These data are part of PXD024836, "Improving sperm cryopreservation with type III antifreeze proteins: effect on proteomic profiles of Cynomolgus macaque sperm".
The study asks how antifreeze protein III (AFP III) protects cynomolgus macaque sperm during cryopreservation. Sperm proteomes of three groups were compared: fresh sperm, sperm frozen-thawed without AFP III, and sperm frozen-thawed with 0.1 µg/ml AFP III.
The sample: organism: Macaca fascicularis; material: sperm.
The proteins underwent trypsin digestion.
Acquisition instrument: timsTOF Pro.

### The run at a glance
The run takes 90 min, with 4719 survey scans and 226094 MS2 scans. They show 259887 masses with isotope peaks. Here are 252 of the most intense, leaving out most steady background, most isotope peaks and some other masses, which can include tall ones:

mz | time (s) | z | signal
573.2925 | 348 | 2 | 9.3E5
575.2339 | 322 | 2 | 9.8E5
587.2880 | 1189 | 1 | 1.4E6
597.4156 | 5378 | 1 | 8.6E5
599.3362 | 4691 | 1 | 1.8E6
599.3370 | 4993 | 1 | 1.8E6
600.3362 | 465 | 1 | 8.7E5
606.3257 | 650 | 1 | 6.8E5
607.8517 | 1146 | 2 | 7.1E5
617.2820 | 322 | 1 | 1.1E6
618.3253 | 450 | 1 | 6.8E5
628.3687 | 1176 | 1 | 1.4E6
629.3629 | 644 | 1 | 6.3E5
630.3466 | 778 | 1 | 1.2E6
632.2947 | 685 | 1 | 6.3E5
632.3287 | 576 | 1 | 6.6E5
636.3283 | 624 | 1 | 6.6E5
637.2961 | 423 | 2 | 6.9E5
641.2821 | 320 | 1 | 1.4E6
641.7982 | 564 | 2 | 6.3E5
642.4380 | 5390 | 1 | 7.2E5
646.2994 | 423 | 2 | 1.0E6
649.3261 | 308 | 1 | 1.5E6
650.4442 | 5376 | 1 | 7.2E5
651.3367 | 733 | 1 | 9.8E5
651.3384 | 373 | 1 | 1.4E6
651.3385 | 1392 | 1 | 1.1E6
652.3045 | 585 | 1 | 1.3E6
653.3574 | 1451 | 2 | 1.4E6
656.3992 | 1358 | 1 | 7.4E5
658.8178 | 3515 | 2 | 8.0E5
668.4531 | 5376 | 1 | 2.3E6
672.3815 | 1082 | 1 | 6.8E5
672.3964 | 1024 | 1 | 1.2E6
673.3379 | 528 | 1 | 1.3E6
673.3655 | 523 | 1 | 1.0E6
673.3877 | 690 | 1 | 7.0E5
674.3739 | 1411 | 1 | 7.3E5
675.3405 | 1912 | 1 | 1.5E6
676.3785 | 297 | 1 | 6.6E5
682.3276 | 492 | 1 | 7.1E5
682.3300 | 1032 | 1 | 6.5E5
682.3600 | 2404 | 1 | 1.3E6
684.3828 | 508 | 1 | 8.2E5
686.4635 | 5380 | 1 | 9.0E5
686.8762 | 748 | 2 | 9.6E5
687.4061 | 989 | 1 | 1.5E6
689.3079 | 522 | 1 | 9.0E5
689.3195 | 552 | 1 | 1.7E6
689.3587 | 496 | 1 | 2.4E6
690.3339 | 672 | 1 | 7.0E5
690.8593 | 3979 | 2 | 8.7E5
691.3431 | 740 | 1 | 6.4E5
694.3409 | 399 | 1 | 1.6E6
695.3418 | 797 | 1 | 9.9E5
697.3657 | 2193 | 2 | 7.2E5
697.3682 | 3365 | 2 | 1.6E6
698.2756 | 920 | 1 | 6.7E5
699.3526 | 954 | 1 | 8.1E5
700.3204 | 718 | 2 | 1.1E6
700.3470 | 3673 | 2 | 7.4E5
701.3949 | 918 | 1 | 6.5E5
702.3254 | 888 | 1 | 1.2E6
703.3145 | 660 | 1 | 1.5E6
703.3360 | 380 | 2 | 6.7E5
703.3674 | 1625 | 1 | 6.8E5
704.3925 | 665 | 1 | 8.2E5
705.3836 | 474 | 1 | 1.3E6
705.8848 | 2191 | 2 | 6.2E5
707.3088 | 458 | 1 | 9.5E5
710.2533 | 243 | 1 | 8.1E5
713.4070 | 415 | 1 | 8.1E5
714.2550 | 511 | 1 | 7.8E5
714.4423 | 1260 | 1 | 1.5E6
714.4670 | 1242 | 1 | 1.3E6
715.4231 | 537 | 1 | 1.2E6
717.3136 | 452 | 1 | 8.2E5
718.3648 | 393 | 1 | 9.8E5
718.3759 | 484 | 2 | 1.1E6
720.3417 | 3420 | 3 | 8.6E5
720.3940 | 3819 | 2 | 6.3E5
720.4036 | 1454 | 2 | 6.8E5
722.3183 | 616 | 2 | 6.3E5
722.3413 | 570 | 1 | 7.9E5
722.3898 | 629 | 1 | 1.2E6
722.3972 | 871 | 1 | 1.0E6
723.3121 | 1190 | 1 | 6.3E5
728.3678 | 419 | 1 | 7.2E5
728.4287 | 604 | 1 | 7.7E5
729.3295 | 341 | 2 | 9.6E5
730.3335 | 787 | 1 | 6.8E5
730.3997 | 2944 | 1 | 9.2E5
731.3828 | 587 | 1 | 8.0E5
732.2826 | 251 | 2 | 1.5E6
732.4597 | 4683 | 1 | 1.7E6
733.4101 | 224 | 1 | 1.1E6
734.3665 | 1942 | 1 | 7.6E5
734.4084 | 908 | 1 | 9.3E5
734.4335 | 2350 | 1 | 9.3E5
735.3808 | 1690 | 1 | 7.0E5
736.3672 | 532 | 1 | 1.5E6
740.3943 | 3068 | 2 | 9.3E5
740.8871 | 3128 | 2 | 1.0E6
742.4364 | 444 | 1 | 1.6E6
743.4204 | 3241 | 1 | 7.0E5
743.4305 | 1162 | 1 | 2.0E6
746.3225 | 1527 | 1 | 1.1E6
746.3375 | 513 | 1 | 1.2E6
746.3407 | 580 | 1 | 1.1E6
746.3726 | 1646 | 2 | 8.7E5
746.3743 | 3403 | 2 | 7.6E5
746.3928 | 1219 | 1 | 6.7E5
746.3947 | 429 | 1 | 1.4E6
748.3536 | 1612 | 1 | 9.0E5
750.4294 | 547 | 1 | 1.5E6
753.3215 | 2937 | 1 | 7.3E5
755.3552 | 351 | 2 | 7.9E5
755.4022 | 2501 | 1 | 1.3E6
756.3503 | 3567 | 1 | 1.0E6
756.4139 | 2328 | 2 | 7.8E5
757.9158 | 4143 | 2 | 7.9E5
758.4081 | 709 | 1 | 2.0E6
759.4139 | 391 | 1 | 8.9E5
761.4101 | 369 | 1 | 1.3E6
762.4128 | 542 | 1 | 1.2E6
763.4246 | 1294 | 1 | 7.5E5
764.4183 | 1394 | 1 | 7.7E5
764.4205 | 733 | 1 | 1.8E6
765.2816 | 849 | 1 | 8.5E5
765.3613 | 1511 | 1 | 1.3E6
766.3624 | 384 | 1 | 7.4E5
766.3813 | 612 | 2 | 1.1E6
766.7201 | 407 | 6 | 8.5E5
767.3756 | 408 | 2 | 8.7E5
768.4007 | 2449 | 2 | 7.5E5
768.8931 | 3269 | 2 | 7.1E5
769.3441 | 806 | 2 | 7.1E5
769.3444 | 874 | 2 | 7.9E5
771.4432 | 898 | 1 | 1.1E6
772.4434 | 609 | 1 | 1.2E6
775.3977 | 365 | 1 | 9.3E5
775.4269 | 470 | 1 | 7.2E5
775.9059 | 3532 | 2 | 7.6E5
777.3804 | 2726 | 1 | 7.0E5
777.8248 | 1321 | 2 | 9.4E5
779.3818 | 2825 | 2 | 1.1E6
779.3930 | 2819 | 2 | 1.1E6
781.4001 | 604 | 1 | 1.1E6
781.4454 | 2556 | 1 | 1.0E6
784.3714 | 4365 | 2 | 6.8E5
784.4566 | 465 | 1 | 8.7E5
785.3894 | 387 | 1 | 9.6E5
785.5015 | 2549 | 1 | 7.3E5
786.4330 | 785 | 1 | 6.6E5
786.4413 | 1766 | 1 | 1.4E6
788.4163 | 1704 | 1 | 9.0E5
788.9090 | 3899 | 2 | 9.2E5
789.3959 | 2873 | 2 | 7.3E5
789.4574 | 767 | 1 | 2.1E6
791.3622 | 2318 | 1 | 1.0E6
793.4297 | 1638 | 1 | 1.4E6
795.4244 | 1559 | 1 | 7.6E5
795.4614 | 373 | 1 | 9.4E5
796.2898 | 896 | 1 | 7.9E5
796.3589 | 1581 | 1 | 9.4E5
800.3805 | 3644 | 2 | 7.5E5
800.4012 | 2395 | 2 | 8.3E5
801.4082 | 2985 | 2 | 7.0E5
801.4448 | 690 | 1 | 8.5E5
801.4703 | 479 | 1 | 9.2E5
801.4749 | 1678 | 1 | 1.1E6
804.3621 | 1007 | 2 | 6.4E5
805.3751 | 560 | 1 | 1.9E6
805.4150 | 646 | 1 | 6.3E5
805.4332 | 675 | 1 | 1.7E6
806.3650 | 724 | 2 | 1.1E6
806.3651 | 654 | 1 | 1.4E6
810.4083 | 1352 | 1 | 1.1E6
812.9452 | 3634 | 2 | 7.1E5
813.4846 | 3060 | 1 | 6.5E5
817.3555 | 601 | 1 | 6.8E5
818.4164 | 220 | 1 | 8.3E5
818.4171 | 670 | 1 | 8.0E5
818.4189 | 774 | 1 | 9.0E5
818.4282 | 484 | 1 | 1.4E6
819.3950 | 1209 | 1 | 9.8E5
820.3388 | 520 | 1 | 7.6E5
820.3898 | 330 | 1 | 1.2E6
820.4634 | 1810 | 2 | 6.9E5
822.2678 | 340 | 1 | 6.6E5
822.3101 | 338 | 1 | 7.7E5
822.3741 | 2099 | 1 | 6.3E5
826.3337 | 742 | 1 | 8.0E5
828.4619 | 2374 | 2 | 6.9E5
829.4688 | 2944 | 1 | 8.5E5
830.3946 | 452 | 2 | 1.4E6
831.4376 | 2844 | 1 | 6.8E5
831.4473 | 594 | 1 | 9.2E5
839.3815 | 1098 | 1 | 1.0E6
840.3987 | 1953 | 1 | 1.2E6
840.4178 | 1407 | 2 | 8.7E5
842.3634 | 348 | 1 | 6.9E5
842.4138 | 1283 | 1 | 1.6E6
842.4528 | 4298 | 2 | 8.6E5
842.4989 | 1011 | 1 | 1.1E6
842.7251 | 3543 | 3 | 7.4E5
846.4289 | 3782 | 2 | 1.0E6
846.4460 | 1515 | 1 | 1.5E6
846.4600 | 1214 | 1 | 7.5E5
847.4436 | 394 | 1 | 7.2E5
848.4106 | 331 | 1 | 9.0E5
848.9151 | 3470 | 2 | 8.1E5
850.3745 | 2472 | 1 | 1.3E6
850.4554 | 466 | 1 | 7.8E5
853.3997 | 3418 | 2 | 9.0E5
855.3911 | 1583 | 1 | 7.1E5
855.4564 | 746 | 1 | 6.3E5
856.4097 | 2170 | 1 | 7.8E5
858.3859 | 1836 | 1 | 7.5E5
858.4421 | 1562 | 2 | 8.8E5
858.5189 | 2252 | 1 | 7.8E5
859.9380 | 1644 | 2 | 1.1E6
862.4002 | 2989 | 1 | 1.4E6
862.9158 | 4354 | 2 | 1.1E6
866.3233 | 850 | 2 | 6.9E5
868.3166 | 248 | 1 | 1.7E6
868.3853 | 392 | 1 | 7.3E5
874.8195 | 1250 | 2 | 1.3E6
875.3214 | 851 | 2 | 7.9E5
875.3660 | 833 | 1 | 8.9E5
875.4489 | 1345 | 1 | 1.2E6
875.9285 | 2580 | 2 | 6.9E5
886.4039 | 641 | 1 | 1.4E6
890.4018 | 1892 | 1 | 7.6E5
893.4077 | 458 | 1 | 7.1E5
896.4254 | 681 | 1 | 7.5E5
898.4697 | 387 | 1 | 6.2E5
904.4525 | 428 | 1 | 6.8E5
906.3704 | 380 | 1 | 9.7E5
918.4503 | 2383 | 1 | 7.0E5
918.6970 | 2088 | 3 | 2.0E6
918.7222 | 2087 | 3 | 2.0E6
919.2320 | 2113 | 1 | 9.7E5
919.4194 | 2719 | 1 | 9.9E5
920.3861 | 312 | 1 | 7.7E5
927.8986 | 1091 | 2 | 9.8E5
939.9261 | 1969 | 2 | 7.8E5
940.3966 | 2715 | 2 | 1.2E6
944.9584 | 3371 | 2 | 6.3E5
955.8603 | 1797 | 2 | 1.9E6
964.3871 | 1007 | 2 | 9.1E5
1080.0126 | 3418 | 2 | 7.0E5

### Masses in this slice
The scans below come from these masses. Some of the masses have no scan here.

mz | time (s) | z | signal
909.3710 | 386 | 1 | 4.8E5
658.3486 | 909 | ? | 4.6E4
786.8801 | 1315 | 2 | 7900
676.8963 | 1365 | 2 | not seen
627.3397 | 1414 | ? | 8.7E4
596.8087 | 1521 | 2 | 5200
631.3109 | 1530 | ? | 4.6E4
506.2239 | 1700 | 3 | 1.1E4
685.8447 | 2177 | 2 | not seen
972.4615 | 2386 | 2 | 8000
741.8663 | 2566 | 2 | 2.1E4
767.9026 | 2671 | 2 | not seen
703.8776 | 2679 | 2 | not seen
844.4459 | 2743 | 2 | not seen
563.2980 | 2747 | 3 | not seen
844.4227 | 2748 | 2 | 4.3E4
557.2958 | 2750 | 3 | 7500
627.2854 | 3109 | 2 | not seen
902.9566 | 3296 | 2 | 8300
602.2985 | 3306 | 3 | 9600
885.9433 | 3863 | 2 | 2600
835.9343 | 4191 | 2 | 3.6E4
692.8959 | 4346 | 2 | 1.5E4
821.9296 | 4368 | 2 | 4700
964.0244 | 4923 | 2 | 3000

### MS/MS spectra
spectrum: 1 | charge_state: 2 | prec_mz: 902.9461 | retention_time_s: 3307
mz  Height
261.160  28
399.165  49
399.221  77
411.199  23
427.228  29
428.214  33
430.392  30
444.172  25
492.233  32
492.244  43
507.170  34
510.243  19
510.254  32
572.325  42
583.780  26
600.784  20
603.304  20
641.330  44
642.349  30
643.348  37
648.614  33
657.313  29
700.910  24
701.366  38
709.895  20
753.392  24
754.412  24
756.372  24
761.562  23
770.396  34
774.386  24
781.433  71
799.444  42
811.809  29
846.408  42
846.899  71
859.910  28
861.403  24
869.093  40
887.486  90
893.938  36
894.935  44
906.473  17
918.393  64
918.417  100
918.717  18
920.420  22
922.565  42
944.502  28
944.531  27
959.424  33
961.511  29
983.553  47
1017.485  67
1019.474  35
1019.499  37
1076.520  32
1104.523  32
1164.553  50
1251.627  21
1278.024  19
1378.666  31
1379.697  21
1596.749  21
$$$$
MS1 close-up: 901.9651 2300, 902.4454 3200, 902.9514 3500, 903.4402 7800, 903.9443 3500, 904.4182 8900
Marked peaks: 572.325 -> y_4+ | 701.366 -> y_5+ | 861.403 -> y_6+ | 918.417 -> y_7+ | 1017.485 -> y_8+ | 1164.553 -> y_9+ | 846.408 -> y_14++ | 887.486 -> b_8+ | 944.502 -> b_9+ | 1104.523 -> b_10+ | 510.254 -> b_5-H2O+ | 770.396 -> b_7-H2O+ | 893.938 -> precursor-H2O++
Matches:
1. LPSETIFVGC(cam)EFLHR	confident

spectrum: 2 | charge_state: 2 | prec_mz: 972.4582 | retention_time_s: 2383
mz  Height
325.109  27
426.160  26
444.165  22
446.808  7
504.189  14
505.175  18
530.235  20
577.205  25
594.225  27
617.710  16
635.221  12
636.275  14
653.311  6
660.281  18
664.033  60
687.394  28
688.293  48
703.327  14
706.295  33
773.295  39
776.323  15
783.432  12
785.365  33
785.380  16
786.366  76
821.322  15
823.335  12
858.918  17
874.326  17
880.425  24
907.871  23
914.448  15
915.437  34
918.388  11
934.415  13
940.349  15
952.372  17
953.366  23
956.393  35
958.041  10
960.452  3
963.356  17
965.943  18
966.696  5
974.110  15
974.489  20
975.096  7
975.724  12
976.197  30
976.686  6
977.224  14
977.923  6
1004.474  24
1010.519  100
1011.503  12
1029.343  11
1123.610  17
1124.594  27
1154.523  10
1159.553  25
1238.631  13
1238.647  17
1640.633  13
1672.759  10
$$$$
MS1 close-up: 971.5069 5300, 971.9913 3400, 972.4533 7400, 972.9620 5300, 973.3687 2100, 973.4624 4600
Marked peaks: 785.380 -> y_7+ | 1010.519 -> y_9+ | 1123.610 -> y_10+ | 1238.631 -> y_11+ | 706.295 -> b_7+ | 821.322 -> b_8+ | 934.415 -> b_9+ | 1159.553 -> b_11+ | 444.165 -> b_5-H2O+ | 688.293 -> b_7-H2O+
Matches:
1. DASSTMLDLPKPPAEDTR	tentative

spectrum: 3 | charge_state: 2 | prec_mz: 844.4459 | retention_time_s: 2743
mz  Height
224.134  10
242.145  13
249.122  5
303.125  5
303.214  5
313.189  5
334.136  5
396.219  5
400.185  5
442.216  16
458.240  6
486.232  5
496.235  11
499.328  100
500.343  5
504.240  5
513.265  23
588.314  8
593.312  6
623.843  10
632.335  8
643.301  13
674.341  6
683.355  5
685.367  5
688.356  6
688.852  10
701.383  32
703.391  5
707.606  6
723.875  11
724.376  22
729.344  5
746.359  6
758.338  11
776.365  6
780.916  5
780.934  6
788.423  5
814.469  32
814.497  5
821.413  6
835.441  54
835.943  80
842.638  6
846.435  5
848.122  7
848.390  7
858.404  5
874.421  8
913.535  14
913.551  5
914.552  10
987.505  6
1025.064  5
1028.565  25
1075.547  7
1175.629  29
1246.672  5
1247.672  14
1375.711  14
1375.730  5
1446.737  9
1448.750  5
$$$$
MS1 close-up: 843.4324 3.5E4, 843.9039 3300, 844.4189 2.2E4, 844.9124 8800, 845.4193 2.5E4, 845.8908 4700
Marked peaks: 303.214 -> y_2+ | 499.328 -> y_4+ | 701.383 -> y_6+ | 814.469 -> y_7+ | 913.551 -> y_8+ | 1028.565 -> y_9+ | 1175.629 -> y_10+ | 588.314 -> y_10++ | 1246.672 -> y_11+ | 623.843 -> y_11++ | 1375.730 -> y_12+ | 688.356 -> y_12++ | 1446.737 -> y_13+ | 723.875 -> y_13++ | 242.145 -> b_2+ | 313.189 -> b_3+ | 442.216 -> b_4+ | 513.265 -> b_5+ | 874.421 -> b_8+ | 987.505 -> b_9+ | 224.134 -> b_2-H2O+ | 496.235 -> b_5-NH3+ | 643.301 -> b_6-NH3+ | 758.338 -> b_7-NH3+ | 835.441 -> precursor-H2O++ | 835.943 -> precursor-NH3++ | 334.136 -> AFD internal | 688.852 -> y_12++ 13C
Matches:
1. QIAEAFDVLSDPVKR	confident

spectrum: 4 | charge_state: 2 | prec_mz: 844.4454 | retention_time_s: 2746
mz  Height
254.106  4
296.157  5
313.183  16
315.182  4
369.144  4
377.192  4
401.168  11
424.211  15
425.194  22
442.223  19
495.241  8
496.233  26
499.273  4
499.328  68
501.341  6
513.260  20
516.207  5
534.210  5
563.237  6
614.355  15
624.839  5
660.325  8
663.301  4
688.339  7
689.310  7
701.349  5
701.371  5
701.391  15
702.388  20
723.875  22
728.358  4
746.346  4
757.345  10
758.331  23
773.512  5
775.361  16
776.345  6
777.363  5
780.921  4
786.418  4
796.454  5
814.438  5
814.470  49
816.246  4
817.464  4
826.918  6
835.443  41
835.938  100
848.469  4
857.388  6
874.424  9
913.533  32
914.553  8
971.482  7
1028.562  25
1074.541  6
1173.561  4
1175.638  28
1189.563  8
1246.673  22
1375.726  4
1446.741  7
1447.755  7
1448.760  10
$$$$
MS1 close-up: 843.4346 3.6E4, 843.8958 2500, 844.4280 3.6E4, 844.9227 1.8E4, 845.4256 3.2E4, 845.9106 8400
Same precursor as scan 3 and at about the same time. Recurring here: scan 3's y_7+, y_8+, y_9+, y_10+, y_11+, y_12+, y_13+ and y_13++.
Marked peaks: 499.328 -> y_4+ | 614.355 -> y_5+ | 701.391 -> y_6+ | 814.470 -> y_7+ | 913.533 -> y_8+ | 1028.562 -> y_9+ | 1175.638 -> y_10+ | 1246.673 -> y_11+ | 1375.726 -> y_12+ | 1446.741 -> y_13+ | 723.875 -> y_13++ | 313.183 -> b_3+ | 442.223 -> b_4+ | 513.260 -> b_5+ | 660.325 -> b_6+ | 775.361 -> b_7+ | 874.424 -> b_8+ | 1074.541 -> b_10+ | 1189.563 -> b_11+ | 796.454 -> y_7-H2O+ | 296.157 -> b_3-NH3+ | 424.211 -> b_4-H2O+ | 425.194 -> b_4-NH3+ | 495.241 -> b_5-H2O+ | 496.233 -> b_5-NH3+ | 757.345 -> b_7-H2O+ | 758.331 -> b_7-NH3+ | 857.388 -> b_8-NH3+ | 835.443 -> precursor-H2O++ | 835.938 -> precursor-NH3++ | 1447.755 -> y_13+ 13C | 1448.760 -> y_13+ 13C2
Matches:
1. QIAEAFDVLSDPVKR	confident

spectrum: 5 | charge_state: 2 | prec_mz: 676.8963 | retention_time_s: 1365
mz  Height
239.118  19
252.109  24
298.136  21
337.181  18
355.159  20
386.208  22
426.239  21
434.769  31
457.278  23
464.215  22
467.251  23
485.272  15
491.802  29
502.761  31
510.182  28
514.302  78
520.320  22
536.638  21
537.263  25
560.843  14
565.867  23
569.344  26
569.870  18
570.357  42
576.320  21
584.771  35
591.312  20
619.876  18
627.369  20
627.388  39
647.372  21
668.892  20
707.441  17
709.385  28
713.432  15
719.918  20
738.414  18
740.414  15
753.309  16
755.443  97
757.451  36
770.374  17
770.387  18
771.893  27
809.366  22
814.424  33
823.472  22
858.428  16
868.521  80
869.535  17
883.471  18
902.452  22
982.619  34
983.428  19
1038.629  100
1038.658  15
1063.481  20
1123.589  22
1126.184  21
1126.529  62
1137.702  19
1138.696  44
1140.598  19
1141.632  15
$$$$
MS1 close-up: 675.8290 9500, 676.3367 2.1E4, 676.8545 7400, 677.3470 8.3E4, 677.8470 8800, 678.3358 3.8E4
Marked peaks: 514.302 -> y_4+ | 627.388 -> y_5+ | 755.443 -> y_6+ | 868.521 -> y_7+ | 434.769 -> y_7++ | 1038.629 -> y_9+ | 1137.702 -> y_10+ | 569.344 -> y_10++ | 619.876 -> y_11++ | 485.272 -> b_5+ | 738.414 -> y_6-NH3+ | 560.843 -> y_10-NH3++ | 298.136 -> b_3-NH3+ | 355.159 -> b_4-NH3+ | 467.251 -> b_5-H2O+ | 709.385 -> b_7-NH3+
Matches:
1. NTVGLIQLNRPK	confident

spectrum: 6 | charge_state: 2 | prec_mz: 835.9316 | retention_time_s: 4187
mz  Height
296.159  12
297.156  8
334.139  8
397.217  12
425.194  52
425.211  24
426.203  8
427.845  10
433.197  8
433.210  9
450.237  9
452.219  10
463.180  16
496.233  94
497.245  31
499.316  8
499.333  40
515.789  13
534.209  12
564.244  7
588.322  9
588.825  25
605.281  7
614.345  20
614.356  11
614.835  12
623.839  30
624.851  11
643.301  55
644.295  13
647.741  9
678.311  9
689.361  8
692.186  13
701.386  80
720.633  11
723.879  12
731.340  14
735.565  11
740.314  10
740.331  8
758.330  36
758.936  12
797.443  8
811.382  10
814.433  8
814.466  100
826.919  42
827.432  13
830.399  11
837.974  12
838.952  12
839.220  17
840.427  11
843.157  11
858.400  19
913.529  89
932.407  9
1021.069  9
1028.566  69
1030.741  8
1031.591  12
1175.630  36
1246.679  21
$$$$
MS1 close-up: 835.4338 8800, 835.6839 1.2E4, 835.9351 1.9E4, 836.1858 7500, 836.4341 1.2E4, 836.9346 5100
Compared with scan 4, the neutral mass is about 17.03 Da lighter. The peaks in common include that scan's y_5+, y_6+, y_7+, y_8+, y_9+, y_10+, y_11+ and y_13++. Moved by the same mass: that scan's b_3+ to 296.159, b_4+ to 425.194, b_5+ to 496.233, b_6+ to 643.301, b_7+ to 758.330.
Marked peaks: 499.333 -> y_4+ | 614.356 -> y_5+ | 701.386 -> y_6+ | 814.466 -> y_7+ | 913.529 -> y_8+ | 1028.566 -> y_9+ | 1175.630 -> y_10+ | 588.322 -> y_10++ | 1246.679 -> y_11+ | 623.839 -> y_11++ | 723.879 -> y_13++ | 296.159 -> b_3+ | 425.194 -> b_4+ | 496.233 -> b_5+ | 643.301 -> b_6+ | 758.330 -> b_7+ | 797.443 -> y_7-NH3+ | 614.835 -> y_11-H2O++ | 740.331 -> b_7-H2O+ | 826.919 -> precursor-H2O++ | 827.432 -> precursor-NH3++ | 334.139 -> AFD internal | 463.180 -> EAFD internal
Matches:
1. (pyro)-QIAEAFDVLSDPVKR	confident

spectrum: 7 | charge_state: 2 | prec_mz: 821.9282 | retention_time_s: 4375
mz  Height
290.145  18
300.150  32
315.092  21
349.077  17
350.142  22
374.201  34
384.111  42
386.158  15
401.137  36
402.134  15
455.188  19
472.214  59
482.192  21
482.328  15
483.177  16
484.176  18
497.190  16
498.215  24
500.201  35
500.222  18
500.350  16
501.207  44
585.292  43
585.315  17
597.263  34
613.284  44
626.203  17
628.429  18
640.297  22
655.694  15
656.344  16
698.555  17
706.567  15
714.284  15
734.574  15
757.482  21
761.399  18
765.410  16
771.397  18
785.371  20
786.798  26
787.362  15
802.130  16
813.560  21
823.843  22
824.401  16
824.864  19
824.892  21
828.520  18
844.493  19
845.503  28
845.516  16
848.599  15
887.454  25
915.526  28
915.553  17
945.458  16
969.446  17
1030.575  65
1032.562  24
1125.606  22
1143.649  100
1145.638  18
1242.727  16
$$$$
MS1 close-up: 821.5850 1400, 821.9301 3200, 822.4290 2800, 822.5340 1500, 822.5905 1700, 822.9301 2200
Marked peaks: 628.429 -> y_6+ | 757.482 -> y_7+ | 844.493 -> y_8+ | 915.553 -> y_9+ | 1030.575 -> y_10+ | 1143.649 -> y_11+ | 1242.727 -> y_12+ | 401.137 -> b_4+ | 500.201 -> b_5+ | 613.284 -> b_6+ | 384.111 -> b_4-NH3+ | 482.192 -> b_5-H2O+ | 483.177 -> b_5-NH3+ | 585.292 -> a_6+ | 300.150 -> IDA internal
Matches:
1. NNDGVIDASEIIAALK	fairly confident

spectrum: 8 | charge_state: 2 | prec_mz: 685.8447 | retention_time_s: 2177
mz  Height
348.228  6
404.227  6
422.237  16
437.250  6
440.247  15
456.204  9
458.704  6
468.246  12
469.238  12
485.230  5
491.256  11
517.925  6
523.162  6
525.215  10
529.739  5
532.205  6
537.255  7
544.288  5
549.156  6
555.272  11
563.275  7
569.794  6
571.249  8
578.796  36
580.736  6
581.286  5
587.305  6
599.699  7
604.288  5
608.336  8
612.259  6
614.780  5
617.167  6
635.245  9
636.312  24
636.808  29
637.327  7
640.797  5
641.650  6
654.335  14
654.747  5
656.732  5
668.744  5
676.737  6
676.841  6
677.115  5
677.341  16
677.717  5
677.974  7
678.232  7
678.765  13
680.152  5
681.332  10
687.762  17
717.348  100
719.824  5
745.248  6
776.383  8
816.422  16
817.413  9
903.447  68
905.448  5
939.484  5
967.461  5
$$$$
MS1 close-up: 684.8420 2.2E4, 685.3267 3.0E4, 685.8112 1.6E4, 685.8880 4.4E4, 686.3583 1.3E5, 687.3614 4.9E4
Marked peaks: 404.227 -> y_3+ | 491.256 -> y_4+ | 717.348 -> y_6+ | 816.422 -> y_7+ | 903.447 -> y_8+ | 578.796 -> y_11++ | 636.312 -> y_12++ | 468.246 -> b_5+ | 555.272 -> b_6+ | 654.335 -> b_7+ | 967.461 -> b_10+ | 569.794 -> y_11-H2O++ | 537.255 -> b_6-H2O+ | 440.247 -> a_5+ | 676.841 -> precursor-H2O++ | 571.249 -> PESWA internal | 636.808 -> y_12++ 13C
Matches:
1. VDAT(-h2o)VSVPESWAK	tentative
2. VD(-h2o)ATVSVPESWAK	doubtful
Too few site-determining ions to place the modification firmly.

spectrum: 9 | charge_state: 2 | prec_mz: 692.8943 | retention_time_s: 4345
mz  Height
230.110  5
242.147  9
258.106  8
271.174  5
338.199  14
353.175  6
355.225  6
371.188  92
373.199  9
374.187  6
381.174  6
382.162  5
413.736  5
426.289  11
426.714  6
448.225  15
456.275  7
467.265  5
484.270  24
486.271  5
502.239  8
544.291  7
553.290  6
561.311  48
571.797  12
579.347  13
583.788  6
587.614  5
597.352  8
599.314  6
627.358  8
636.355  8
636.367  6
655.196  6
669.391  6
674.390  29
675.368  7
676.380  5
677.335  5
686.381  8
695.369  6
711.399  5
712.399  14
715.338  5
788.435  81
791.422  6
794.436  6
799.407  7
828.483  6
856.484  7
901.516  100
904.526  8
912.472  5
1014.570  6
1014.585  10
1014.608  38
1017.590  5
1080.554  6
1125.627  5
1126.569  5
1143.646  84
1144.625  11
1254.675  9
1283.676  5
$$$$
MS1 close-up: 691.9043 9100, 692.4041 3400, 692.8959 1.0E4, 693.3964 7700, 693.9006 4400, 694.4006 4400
Marked peaks: 448.225 -> y_3+ | 561.311 -> y_4+ | 674.390 -> y_5+ | 788.435 -> y_6+ | 901.516 -> y_7+ | 1014.608 -> y_8+ | 1143.646 -> y_9+ | 636.355 -> y_10++ | 242.147 -> b_2+ | 371.188 -> b_3+ | 484.270 -> b_4+ | 597.352 -> b_5+ | 711.399 -> b_6+ | 271.174 -> y_2-NH3+ | 544.291 -> y_4-NH3+ | 1125.627 -> y_9-H2O+ | 1254.675 -> y_10-NH3+ | 627.358 -> y_10-H2O++ | 353.175 -> b_3-H2O+ | 579.347 -> b_5-H2O+ | 1080.554 -> b_9-NH3+ | 456.275 -> a_4+ | 230.110 -> QE-CO internal | 258.106 -> QE internal
Matches:
1. LQEILNLLC(cam)IR	confident

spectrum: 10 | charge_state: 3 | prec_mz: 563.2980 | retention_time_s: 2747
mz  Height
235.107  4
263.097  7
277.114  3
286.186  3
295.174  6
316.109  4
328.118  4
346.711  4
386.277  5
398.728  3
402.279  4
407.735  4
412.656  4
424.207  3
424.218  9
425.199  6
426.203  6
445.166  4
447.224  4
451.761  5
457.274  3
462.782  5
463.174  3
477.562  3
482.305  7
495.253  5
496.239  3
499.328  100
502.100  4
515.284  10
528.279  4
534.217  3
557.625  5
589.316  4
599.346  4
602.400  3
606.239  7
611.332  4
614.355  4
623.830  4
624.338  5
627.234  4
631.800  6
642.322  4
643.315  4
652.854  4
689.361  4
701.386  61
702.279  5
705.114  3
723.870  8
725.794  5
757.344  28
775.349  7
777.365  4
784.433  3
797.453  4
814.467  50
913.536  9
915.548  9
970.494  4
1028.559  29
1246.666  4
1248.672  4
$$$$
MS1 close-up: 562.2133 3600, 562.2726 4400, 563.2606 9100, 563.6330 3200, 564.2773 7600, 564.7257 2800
Same neutral mass as scan 4, at another charge and at about the same time. Shared peaks include that scan's y_4+, y_5+, y_6+, y_7+, y_8+, y_9+, y_11+ and y_13++.
Marked peaks: 402.279 -> y_3+ | 499.328 -> y_4+ | 614.355 -> y_5+ | 701.386 -> y_6+ | 814.467 -> y_7+ | 407.735 -> y_7++ | 913.536 -> y_8+ | 457.274 -> y_8++ | 1028.559 -> y_9+ | 1246.666 -> y_11+ | 623.830 -> y_11++ | 723.870 -> y_13++ | 775.349 -> b_7+ | 286.186 -> y_2-NH3+ | 482.305 -> y_4-NH3+ | 398.728 -> y_7-H2O++ | 295.174 -> b_3-H2O+ | 424.218 -> b_4-H2O+ | 425.199 -> b_4-NH3+ | 495.253 -> b_5-H2O+ | 496.239 -> b_5-NH3+ | 642.322 -> b_6-H2O+ | 757.344 -> b_7-H2O+ | 557.625 -> precursor-NH3+++ | 235.107 -> FD-CO internal | 263.097 -> FD internal | 463.174 -> EAFD internal
Matches:
1. QIAEAFDVLSDPVKR	confident

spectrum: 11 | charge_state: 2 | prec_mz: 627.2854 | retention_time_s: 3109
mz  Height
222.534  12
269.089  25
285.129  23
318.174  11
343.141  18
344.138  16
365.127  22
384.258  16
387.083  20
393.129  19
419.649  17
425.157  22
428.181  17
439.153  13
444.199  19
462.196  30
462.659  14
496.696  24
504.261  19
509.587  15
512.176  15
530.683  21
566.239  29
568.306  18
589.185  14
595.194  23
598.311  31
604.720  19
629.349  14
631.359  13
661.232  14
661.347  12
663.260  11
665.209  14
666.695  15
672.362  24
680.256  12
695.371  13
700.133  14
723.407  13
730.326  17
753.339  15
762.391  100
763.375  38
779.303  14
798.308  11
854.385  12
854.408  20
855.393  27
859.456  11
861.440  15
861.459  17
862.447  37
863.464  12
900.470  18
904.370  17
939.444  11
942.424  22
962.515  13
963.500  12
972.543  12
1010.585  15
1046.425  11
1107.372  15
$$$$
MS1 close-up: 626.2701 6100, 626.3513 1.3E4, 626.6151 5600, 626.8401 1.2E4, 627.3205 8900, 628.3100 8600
Marked peaks: 661.347 -> y_6+ | 762.391 -> y_7+ | 861.459 -> y_8+ | 962.515 -> y_9+ | 393.129 -> b_3+ | 365.127 -> a_3+
Matches:
1. MC(cam)TVTC(cam)GIGVR	leaning

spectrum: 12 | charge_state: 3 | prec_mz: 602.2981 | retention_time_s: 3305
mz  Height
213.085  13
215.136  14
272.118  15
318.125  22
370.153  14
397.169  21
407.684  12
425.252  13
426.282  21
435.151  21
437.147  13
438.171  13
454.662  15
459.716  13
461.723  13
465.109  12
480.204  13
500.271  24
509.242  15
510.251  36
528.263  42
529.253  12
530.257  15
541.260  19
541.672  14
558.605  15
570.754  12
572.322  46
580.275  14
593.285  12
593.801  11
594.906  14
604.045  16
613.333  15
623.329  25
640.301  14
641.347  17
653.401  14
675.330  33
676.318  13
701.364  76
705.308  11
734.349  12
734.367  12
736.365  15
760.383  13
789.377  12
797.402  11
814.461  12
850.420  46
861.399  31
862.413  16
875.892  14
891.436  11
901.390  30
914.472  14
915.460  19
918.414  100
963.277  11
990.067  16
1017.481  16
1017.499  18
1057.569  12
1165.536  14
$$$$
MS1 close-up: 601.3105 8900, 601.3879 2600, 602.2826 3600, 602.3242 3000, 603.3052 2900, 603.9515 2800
Same neutral mass as scan 1, in a different charge state and at about the same time. The peaks in common include scan 1's y_4+, y_5+, y_6+, y_7+ and y_8+.
Marked peaks: 425.252 -> y_3+ | 572.322 -> y_4+ | 701.364 -> y_5+ | 861.399 -> y_6+ | 918.414 -> y_7+ | 459.716 -> y_7++ | 1017.499 -> y_8+ | 509.242 -> y_8++ | 528.263 -> b_5+ | 641.347 -> b_6+ | 901.390 -> y_7-NH3+ | 789.377 -> y_13-NH3++ | 510.251 -> b_5-H2O+ | 623.329 -> b_6-H2O+ | 500.271 -> a_5+ | 318.125 -> SET internal | 437.147 -> C(cam)EF internal | 675.330 -> PSETIF internal
Matches:
1. LPSETIFVGC(cam)EFLHR	confident

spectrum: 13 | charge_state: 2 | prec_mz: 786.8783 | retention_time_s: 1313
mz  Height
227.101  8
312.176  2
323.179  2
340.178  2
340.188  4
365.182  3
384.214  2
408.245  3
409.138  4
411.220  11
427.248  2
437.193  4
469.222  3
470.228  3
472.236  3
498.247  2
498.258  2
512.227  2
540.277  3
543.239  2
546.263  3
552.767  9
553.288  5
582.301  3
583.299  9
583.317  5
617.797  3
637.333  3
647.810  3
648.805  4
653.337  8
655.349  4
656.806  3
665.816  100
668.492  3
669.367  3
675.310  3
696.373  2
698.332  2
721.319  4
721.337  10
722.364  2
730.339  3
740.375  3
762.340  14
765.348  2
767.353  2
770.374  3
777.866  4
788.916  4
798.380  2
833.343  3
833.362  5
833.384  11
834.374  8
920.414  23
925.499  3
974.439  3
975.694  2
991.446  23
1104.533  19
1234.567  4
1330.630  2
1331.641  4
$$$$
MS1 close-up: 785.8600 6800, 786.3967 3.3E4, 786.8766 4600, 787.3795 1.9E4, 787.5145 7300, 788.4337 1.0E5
Marked peaks: 312.176 -> y_2+ | 546.263 -> y_4+ | 675.310 -> y_5+ | 762.340 -> y_6+ | 833.384 -> y_7+ | 920.414 -> y_8+ | 991.446 -> y_9+ | 1104.533 -> y_10+ | 552.767 -> y_10++ | 1330.630 -> y_12+ | 665.816 -> y_12++ | 730.339 -> y_13++ | 340.188 -> b_3+ | 469.222 -> b_4+ | 582.301 -> b_5+ | 653.337 -> b_6+ | 740.375 -> b_7+ | 974.439 -> y_9-NH3+ | 656.806 -> y_12-H2O++ | 721.337 -> y_13-H2O++ | 722.364 -> b_7-H2O+ | 777.866 -> precursor-H2O++ | 227.101 -> EP internal | 411.220 -> PQ(deam)IA internal | 498.247 -> PQ(deam)IAS internal | 1331.641 -> y_12+ 13C
Matches:
1. LEPQ(deam)IASASEYAHR	confident

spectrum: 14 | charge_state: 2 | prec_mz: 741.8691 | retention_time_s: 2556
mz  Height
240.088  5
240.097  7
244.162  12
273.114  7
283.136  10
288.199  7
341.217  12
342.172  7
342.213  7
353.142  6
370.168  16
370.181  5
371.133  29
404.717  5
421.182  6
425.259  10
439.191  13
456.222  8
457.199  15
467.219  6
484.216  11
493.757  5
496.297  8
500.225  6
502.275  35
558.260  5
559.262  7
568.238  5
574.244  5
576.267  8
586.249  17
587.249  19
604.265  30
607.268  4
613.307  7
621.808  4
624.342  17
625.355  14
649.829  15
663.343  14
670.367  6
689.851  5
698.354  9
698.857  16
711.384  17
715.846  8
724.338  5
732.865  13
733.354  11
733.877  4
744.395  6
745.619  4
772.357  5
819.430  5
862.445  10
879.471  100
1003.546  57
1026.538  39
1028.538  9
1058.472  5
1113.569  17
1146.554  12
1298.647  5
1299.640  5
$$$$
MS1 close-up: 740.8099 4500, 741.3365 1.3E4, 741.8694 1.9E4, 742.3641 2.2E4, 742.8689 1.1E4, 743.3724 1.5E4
Marked peaks: 288.199 -> y_2+ | 425.259 -> y_3+ | 496.297 -> y_4+ | 711.384 -> y_6+ | 879.471 -> y_8+ | 1026.538 -> y_9+ | 1113.569 -> y_10+ | 1298.647 -> y_12+ | 649.829 -> y_12++ | 698.354 -> y_13++ | 370.168 -> b_4+ | 457.199 -> b_5+ | 604.265 -> b_6+ | 772.357 -> b_8+ | 1058.472 -> b_11+ | 862.445 -> y_8-NH3+ | 353.142 -> b_4-NH3+ | 439.191 -> b_5-H2O+ | 586.249 -> b_6-H2O+ | 342.172 -> a_4+ | 732.865 -> precursor-H2O++ | 733.354 -> precursor-NH3++ | 273.114 -> GQS internal | 283.136 -> PGQ internal | 1299.640 -> y_12+ 13C
Matches:
1. SPGQSFPASQAHLR	confident

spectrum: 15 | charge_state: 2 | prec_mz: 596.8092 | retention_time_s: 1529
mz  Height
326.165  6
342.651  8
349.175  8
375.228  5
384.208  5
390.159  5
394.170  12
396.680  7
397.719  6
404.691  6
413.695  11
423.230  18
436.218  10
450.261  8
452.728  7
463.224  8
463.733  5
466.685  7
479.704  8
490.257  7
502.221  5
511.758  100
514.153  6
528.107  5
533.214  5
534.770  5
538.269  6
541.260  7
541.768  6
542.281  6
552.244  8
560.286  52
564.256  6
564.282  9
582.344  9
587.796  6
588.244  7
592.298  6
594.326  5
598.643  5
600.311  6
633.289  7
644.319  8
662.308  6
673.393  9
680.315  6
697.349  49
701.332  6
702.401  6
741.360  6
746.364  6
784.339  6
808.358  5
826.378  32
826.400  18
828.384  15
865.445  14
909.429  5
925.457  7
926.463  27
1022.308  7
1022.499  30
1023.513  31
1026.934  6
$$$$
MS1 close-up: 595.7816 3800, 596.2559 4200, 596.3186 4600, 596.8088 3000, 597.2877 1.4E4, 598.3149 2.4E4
Marked peaks: 423.230 -> y_3+ | 560.286 -> y_4+ | 697.349 -> y_5+ | 349.175 -> y_5++ | 826.400 -> y_6+ | 413.695 -> y_6++ | 925.457 -> y_7+ | 463.224 -> y_7++ | 1022.499 -> y_8+ | 511.758 -> y_8++ | 436.218 -> b_8++ | 542.281 -> y_4-H2O+ | 680.315 -> y_5-NH3+ | 404.691 -> y_6-H2O++ | 587.796 -> precursor-H2O++ | 326.165 -> PVE internal | 701.332 -> PVEHHT internal
Matches:
1. GLPVEHHTFR	confident

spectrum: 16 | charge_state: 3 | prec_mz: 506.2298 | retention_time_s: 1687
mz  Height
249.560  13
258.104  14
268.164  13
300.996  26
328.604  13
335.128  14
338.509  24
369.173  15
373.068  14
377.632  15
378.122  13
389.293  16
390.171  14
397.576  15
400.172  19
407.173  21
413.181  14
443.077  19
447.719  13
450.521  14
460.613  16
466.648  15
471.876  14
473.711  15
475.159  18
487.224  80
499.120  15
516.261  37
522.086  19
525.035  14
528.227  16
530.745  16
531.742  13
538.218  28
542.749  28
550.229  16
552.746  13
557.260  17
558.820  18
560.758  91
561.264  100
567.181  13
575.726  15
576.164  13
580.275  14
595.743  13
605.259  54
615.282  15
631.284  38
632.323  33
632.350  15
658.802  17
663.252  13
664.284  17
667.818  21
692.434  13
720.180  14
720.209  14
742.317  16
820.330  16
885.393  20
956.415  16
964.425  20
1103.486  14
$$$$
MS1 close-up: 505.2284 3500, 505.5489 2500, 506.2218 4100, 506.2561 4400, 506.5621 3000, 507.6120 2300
Marked peaks: 516.261 -> y_4+ | 631.284 -> y_5+ | 487.224 -> y_8++ | 560.758 -> y_9++ | 667.818 -> y_11++ | 615.282 -> b_6+ | 885.393 -> y_7-NH3+ | 956.415 -> y_8-NH3+ | 1103.486 -> y_9-NH3+ | 658.802 -> y_11-H2O++ | 561.264 -> y_9++ 13C
Matches:
1. (pyro)-QADVFADRDHFGR	confident

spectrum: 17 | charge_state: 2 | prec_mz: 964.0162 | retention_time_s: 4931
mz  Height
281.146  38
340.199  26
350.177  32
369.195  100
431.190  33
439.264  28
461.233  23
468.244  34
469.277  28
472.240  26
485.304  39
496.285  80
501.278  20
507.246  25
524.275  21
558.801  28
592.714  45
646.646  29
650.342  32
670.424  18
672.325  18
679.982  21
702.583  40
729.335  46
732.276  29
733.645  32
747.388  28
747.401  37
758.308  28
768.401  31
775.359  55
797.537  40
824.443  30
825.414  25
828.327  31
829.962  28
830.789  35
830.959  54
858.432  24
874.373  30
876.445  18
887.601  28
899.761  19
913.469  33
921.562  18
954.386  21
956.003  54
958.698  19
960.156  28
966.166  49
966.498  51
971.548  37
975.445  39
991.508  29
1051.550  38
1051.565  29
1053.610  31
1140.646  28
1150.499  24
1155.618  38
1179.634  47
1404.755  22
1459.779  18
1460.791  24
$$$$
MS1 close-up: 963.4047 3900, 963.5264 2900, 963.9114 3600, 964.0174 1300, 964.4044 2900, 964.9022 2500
Marked peaks: 650.342 -> y_6+ | 747.401 -> y_7+ | 1459.779 -> y_14+ | 524.275 -> b_6+ | 768.401 -> b_8+ | 825.414 -> b_9+ | 1051.565 -> b_11+ | 1179.634 -> b_12+ | 858.432 -> y_8-NH3+ | 350.177 -> b_4-H2O+ | 507.246 -> b_6-NH3+ | 496.285 -> a_6+ | 1460.791 -> y_14+ 13C
Matches:
1. GPNVVGPFGLLQPFADAVK selected as M+1	leaning

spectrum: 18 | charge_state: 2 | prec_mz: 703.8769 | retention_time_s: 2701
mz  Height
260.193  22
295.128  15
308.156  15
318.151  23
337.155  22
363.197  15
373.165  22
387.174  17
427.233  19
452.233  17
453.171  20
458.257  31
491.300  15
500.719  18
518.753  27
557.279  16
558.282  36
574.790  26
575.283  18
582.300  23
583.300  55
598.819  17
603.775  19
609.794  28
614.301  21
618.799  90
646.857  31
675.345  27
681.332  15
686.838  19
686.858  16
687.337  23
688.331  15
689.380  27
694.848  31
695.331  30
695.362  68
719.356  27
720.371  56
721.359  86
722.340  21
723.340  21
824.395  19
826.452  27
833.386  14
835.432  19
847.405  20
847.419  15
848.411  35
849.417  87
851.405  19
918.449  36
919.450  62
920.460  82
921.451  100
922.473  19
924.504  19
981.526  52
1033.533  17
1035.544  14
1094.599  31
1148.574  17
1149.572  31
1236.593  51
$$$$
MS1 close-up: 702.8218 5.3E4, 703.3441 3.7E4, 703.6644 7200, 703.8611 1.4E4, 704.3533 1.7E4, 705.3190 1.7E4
Marked peaks: 260.193 -> y_2+ | 924.504 -> y_8+ | 981.526 -> y_9+ | 1094.599 -> y_10+ | 646.857 -> y_12++ | 848.411 -> b_8+ | 919.450 -> b_9+ | 695.362 -> precursor-NH3++
Matches:
1. NPTLGVHEADLLK	confident

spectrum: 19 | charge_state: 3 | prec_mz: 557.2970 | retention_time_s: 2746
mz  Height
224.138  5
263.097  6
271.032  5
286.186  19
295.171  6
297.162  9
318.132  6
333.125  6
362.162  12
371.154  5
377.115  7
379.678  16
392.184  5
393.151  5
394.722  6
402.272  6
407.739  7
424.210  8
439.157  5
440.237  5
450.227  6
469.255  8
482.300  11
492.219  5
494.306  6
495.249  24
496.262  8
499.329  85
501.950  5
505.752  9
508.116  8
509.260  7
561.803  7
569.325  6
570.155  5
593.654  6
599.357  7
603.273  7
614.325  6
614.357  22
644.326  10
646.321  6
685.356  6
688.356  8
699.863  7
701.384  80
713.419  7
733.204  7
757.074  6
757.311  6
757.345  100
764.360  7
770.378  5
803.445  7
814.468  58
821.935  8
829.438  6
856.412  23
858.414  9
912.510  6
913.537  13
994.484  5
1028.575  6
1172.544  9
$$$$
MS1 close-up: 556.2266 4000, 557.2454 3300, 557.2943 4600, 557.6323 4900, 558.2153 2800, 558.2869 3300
Marked peaks: 499.329 -> y_4+ | 614.357 -> y_5+ | 701.384 -> y_6+ | 814.468 -> y_7+ | 407.739 -> y_7++ | 913.537 -> y_8+ | 1028.575 -> y_9+ | 424.210 -> b_4+ | 495.249 -> b_5+ | 757.345 -> b_7+ | 856.412 -> b_8+ | 286.186 -> y_2-NH3+ | 482.300 -> y_4-NH3+ | 224.138 -> b_2-H2O+ | 295.171 -> b_3-H2O+
Matches:
1. QIAE(-h2o)AFDVLSDPVKR	tentative
2. QIAEAFD(-h2o)VLSDPVKR	doubtful
Too few site-determining ions to place the modification firmly.

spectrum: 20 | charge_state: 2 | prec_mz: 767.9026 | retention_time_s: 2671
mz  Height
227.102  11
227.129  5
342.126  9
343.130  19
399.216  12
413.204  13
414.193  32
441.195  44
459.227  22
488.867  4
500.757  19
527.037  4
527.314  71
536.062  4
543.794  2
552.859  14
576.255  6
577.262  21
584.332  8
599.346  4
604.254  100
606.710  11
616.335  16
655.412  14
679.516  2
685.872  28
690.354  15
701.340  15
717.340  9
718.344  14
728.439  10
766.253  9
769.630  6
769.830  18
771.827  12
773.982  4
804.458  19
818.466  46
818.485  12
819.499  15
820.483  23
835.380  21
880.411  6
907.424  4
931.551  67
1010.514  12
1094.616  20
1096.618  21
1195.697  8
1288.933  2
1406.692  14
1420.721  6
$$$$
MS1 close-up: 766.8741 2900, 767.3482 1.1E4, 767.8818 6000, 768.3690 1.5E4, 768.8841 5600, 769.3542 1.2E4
Marked peaks: 604.254 -> y_6+ | 717.340 -> y_7+ | 1406.692 -> y_13+ | 818.485 -> b_7+ | 931.551 -> b_8+
Matches:
1. KIVSYQVIGEDNVA	tentative

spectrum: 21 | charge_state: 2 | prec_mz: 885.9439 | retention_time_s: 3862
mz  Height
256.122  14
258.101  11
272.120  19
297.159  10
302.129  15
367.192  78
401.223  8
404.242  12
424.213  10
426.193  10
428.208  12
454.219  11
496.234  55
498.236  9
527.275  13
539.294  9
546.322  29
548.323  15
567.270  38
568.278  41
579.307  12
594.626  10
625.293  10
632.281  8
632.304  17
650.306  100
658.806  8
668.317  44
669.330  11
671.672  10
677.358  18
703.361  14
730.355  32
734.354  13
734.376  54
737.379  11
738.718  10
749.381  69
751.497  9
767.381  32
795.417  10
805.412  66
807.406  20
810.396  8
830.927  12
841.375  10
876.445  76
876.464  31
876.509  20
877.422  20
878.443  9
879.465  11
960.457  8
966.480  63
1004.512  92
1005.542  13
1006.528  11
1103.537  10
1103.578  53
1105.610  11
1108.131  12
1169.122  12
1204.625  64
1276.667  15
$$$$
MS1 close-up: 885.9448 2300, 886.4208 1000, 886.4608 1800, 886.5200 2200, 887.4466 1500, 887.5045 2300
Marked peaks: 404.242 -> y_4+ | 546.322 -> y_6+ | 677.358 -> y_7+ | 734.376 -> y_8+ | 805.412 -> y_9+ | 876.464 -> y_10+ | 1004.512 -> y_11+ | 1103.578 -> y_12+ | 1204.625 -> y_13+ | 367.192 -> b_4+ | 496.234 -> b_5+ | 567.270 -> b_6+ | 668.317 -> b_7+ | 767.381 -> b_8+ | 966.480 -> b_10+ | 650.306 -> b_7-H2O+ | 749.381 -> b_8-H2O+ | 877.422 -> precursor-NH3++ | 272.120 -> AEA internal | 302.129 -> EAT internal
Matches:
1. (pyro)-QALAEATVQAAGMAATGVK	confident

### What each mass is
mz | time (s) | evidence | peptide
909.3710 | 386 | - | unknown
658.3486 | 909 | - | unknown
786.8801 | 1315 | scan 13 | LEPQ(deam)IASASEYAHR
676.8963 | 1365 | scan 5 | NTVGLIQLNRPK
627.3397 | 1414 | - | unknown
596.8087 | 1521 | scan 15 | GLPVEHHTFR
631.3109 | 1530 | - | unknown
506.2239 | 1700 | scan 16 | (pyro)-QADVFADRDHFGR
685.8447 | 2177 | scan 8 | VDAT(-h2o)VSVPESWAK (site uncertain)
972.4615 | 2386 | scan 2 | DASSTMLDLPKPPAEDTR (uncertain)
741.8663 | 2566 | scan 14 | SPGQSFPASQAHLR
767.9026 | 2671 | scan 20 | KIVSYQVIGEDNVA (only a guess)
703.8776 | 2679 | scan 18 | NPTLGVHEADLLK
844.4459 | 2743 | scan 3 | QIAEAFDVLSDPVKR
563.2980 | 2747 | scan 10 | QIAEAFDVLSDPVKR
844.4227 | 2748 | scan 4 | QIAEAFDVLSDPVKR
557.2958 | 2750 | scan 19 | QIAE(-h2o)AFDVLSDPVKR (only a guess)
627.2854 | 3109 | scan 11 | MC(cam)TVTC(cam)GIGVR (uncertain)
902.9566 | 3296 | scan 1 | LPSETIFVGC(cam)EFLHR
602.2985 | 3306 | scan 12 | LPSETIFVGC(cam)EFLHR
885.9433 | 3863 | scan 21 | (pyro)-QALAEATVQAAGMAATGVK
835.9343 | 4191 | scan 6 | (pyro)-QIAEAFDVLSDPVKR
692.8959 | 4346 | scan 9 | LQEILNLLC(cam)IR
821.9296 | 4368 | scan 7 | NNDGVIDASEIIAALK
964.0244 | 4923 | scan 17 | GPNVVGPFGLLQPFADAVK selected as M+1 (uncertain)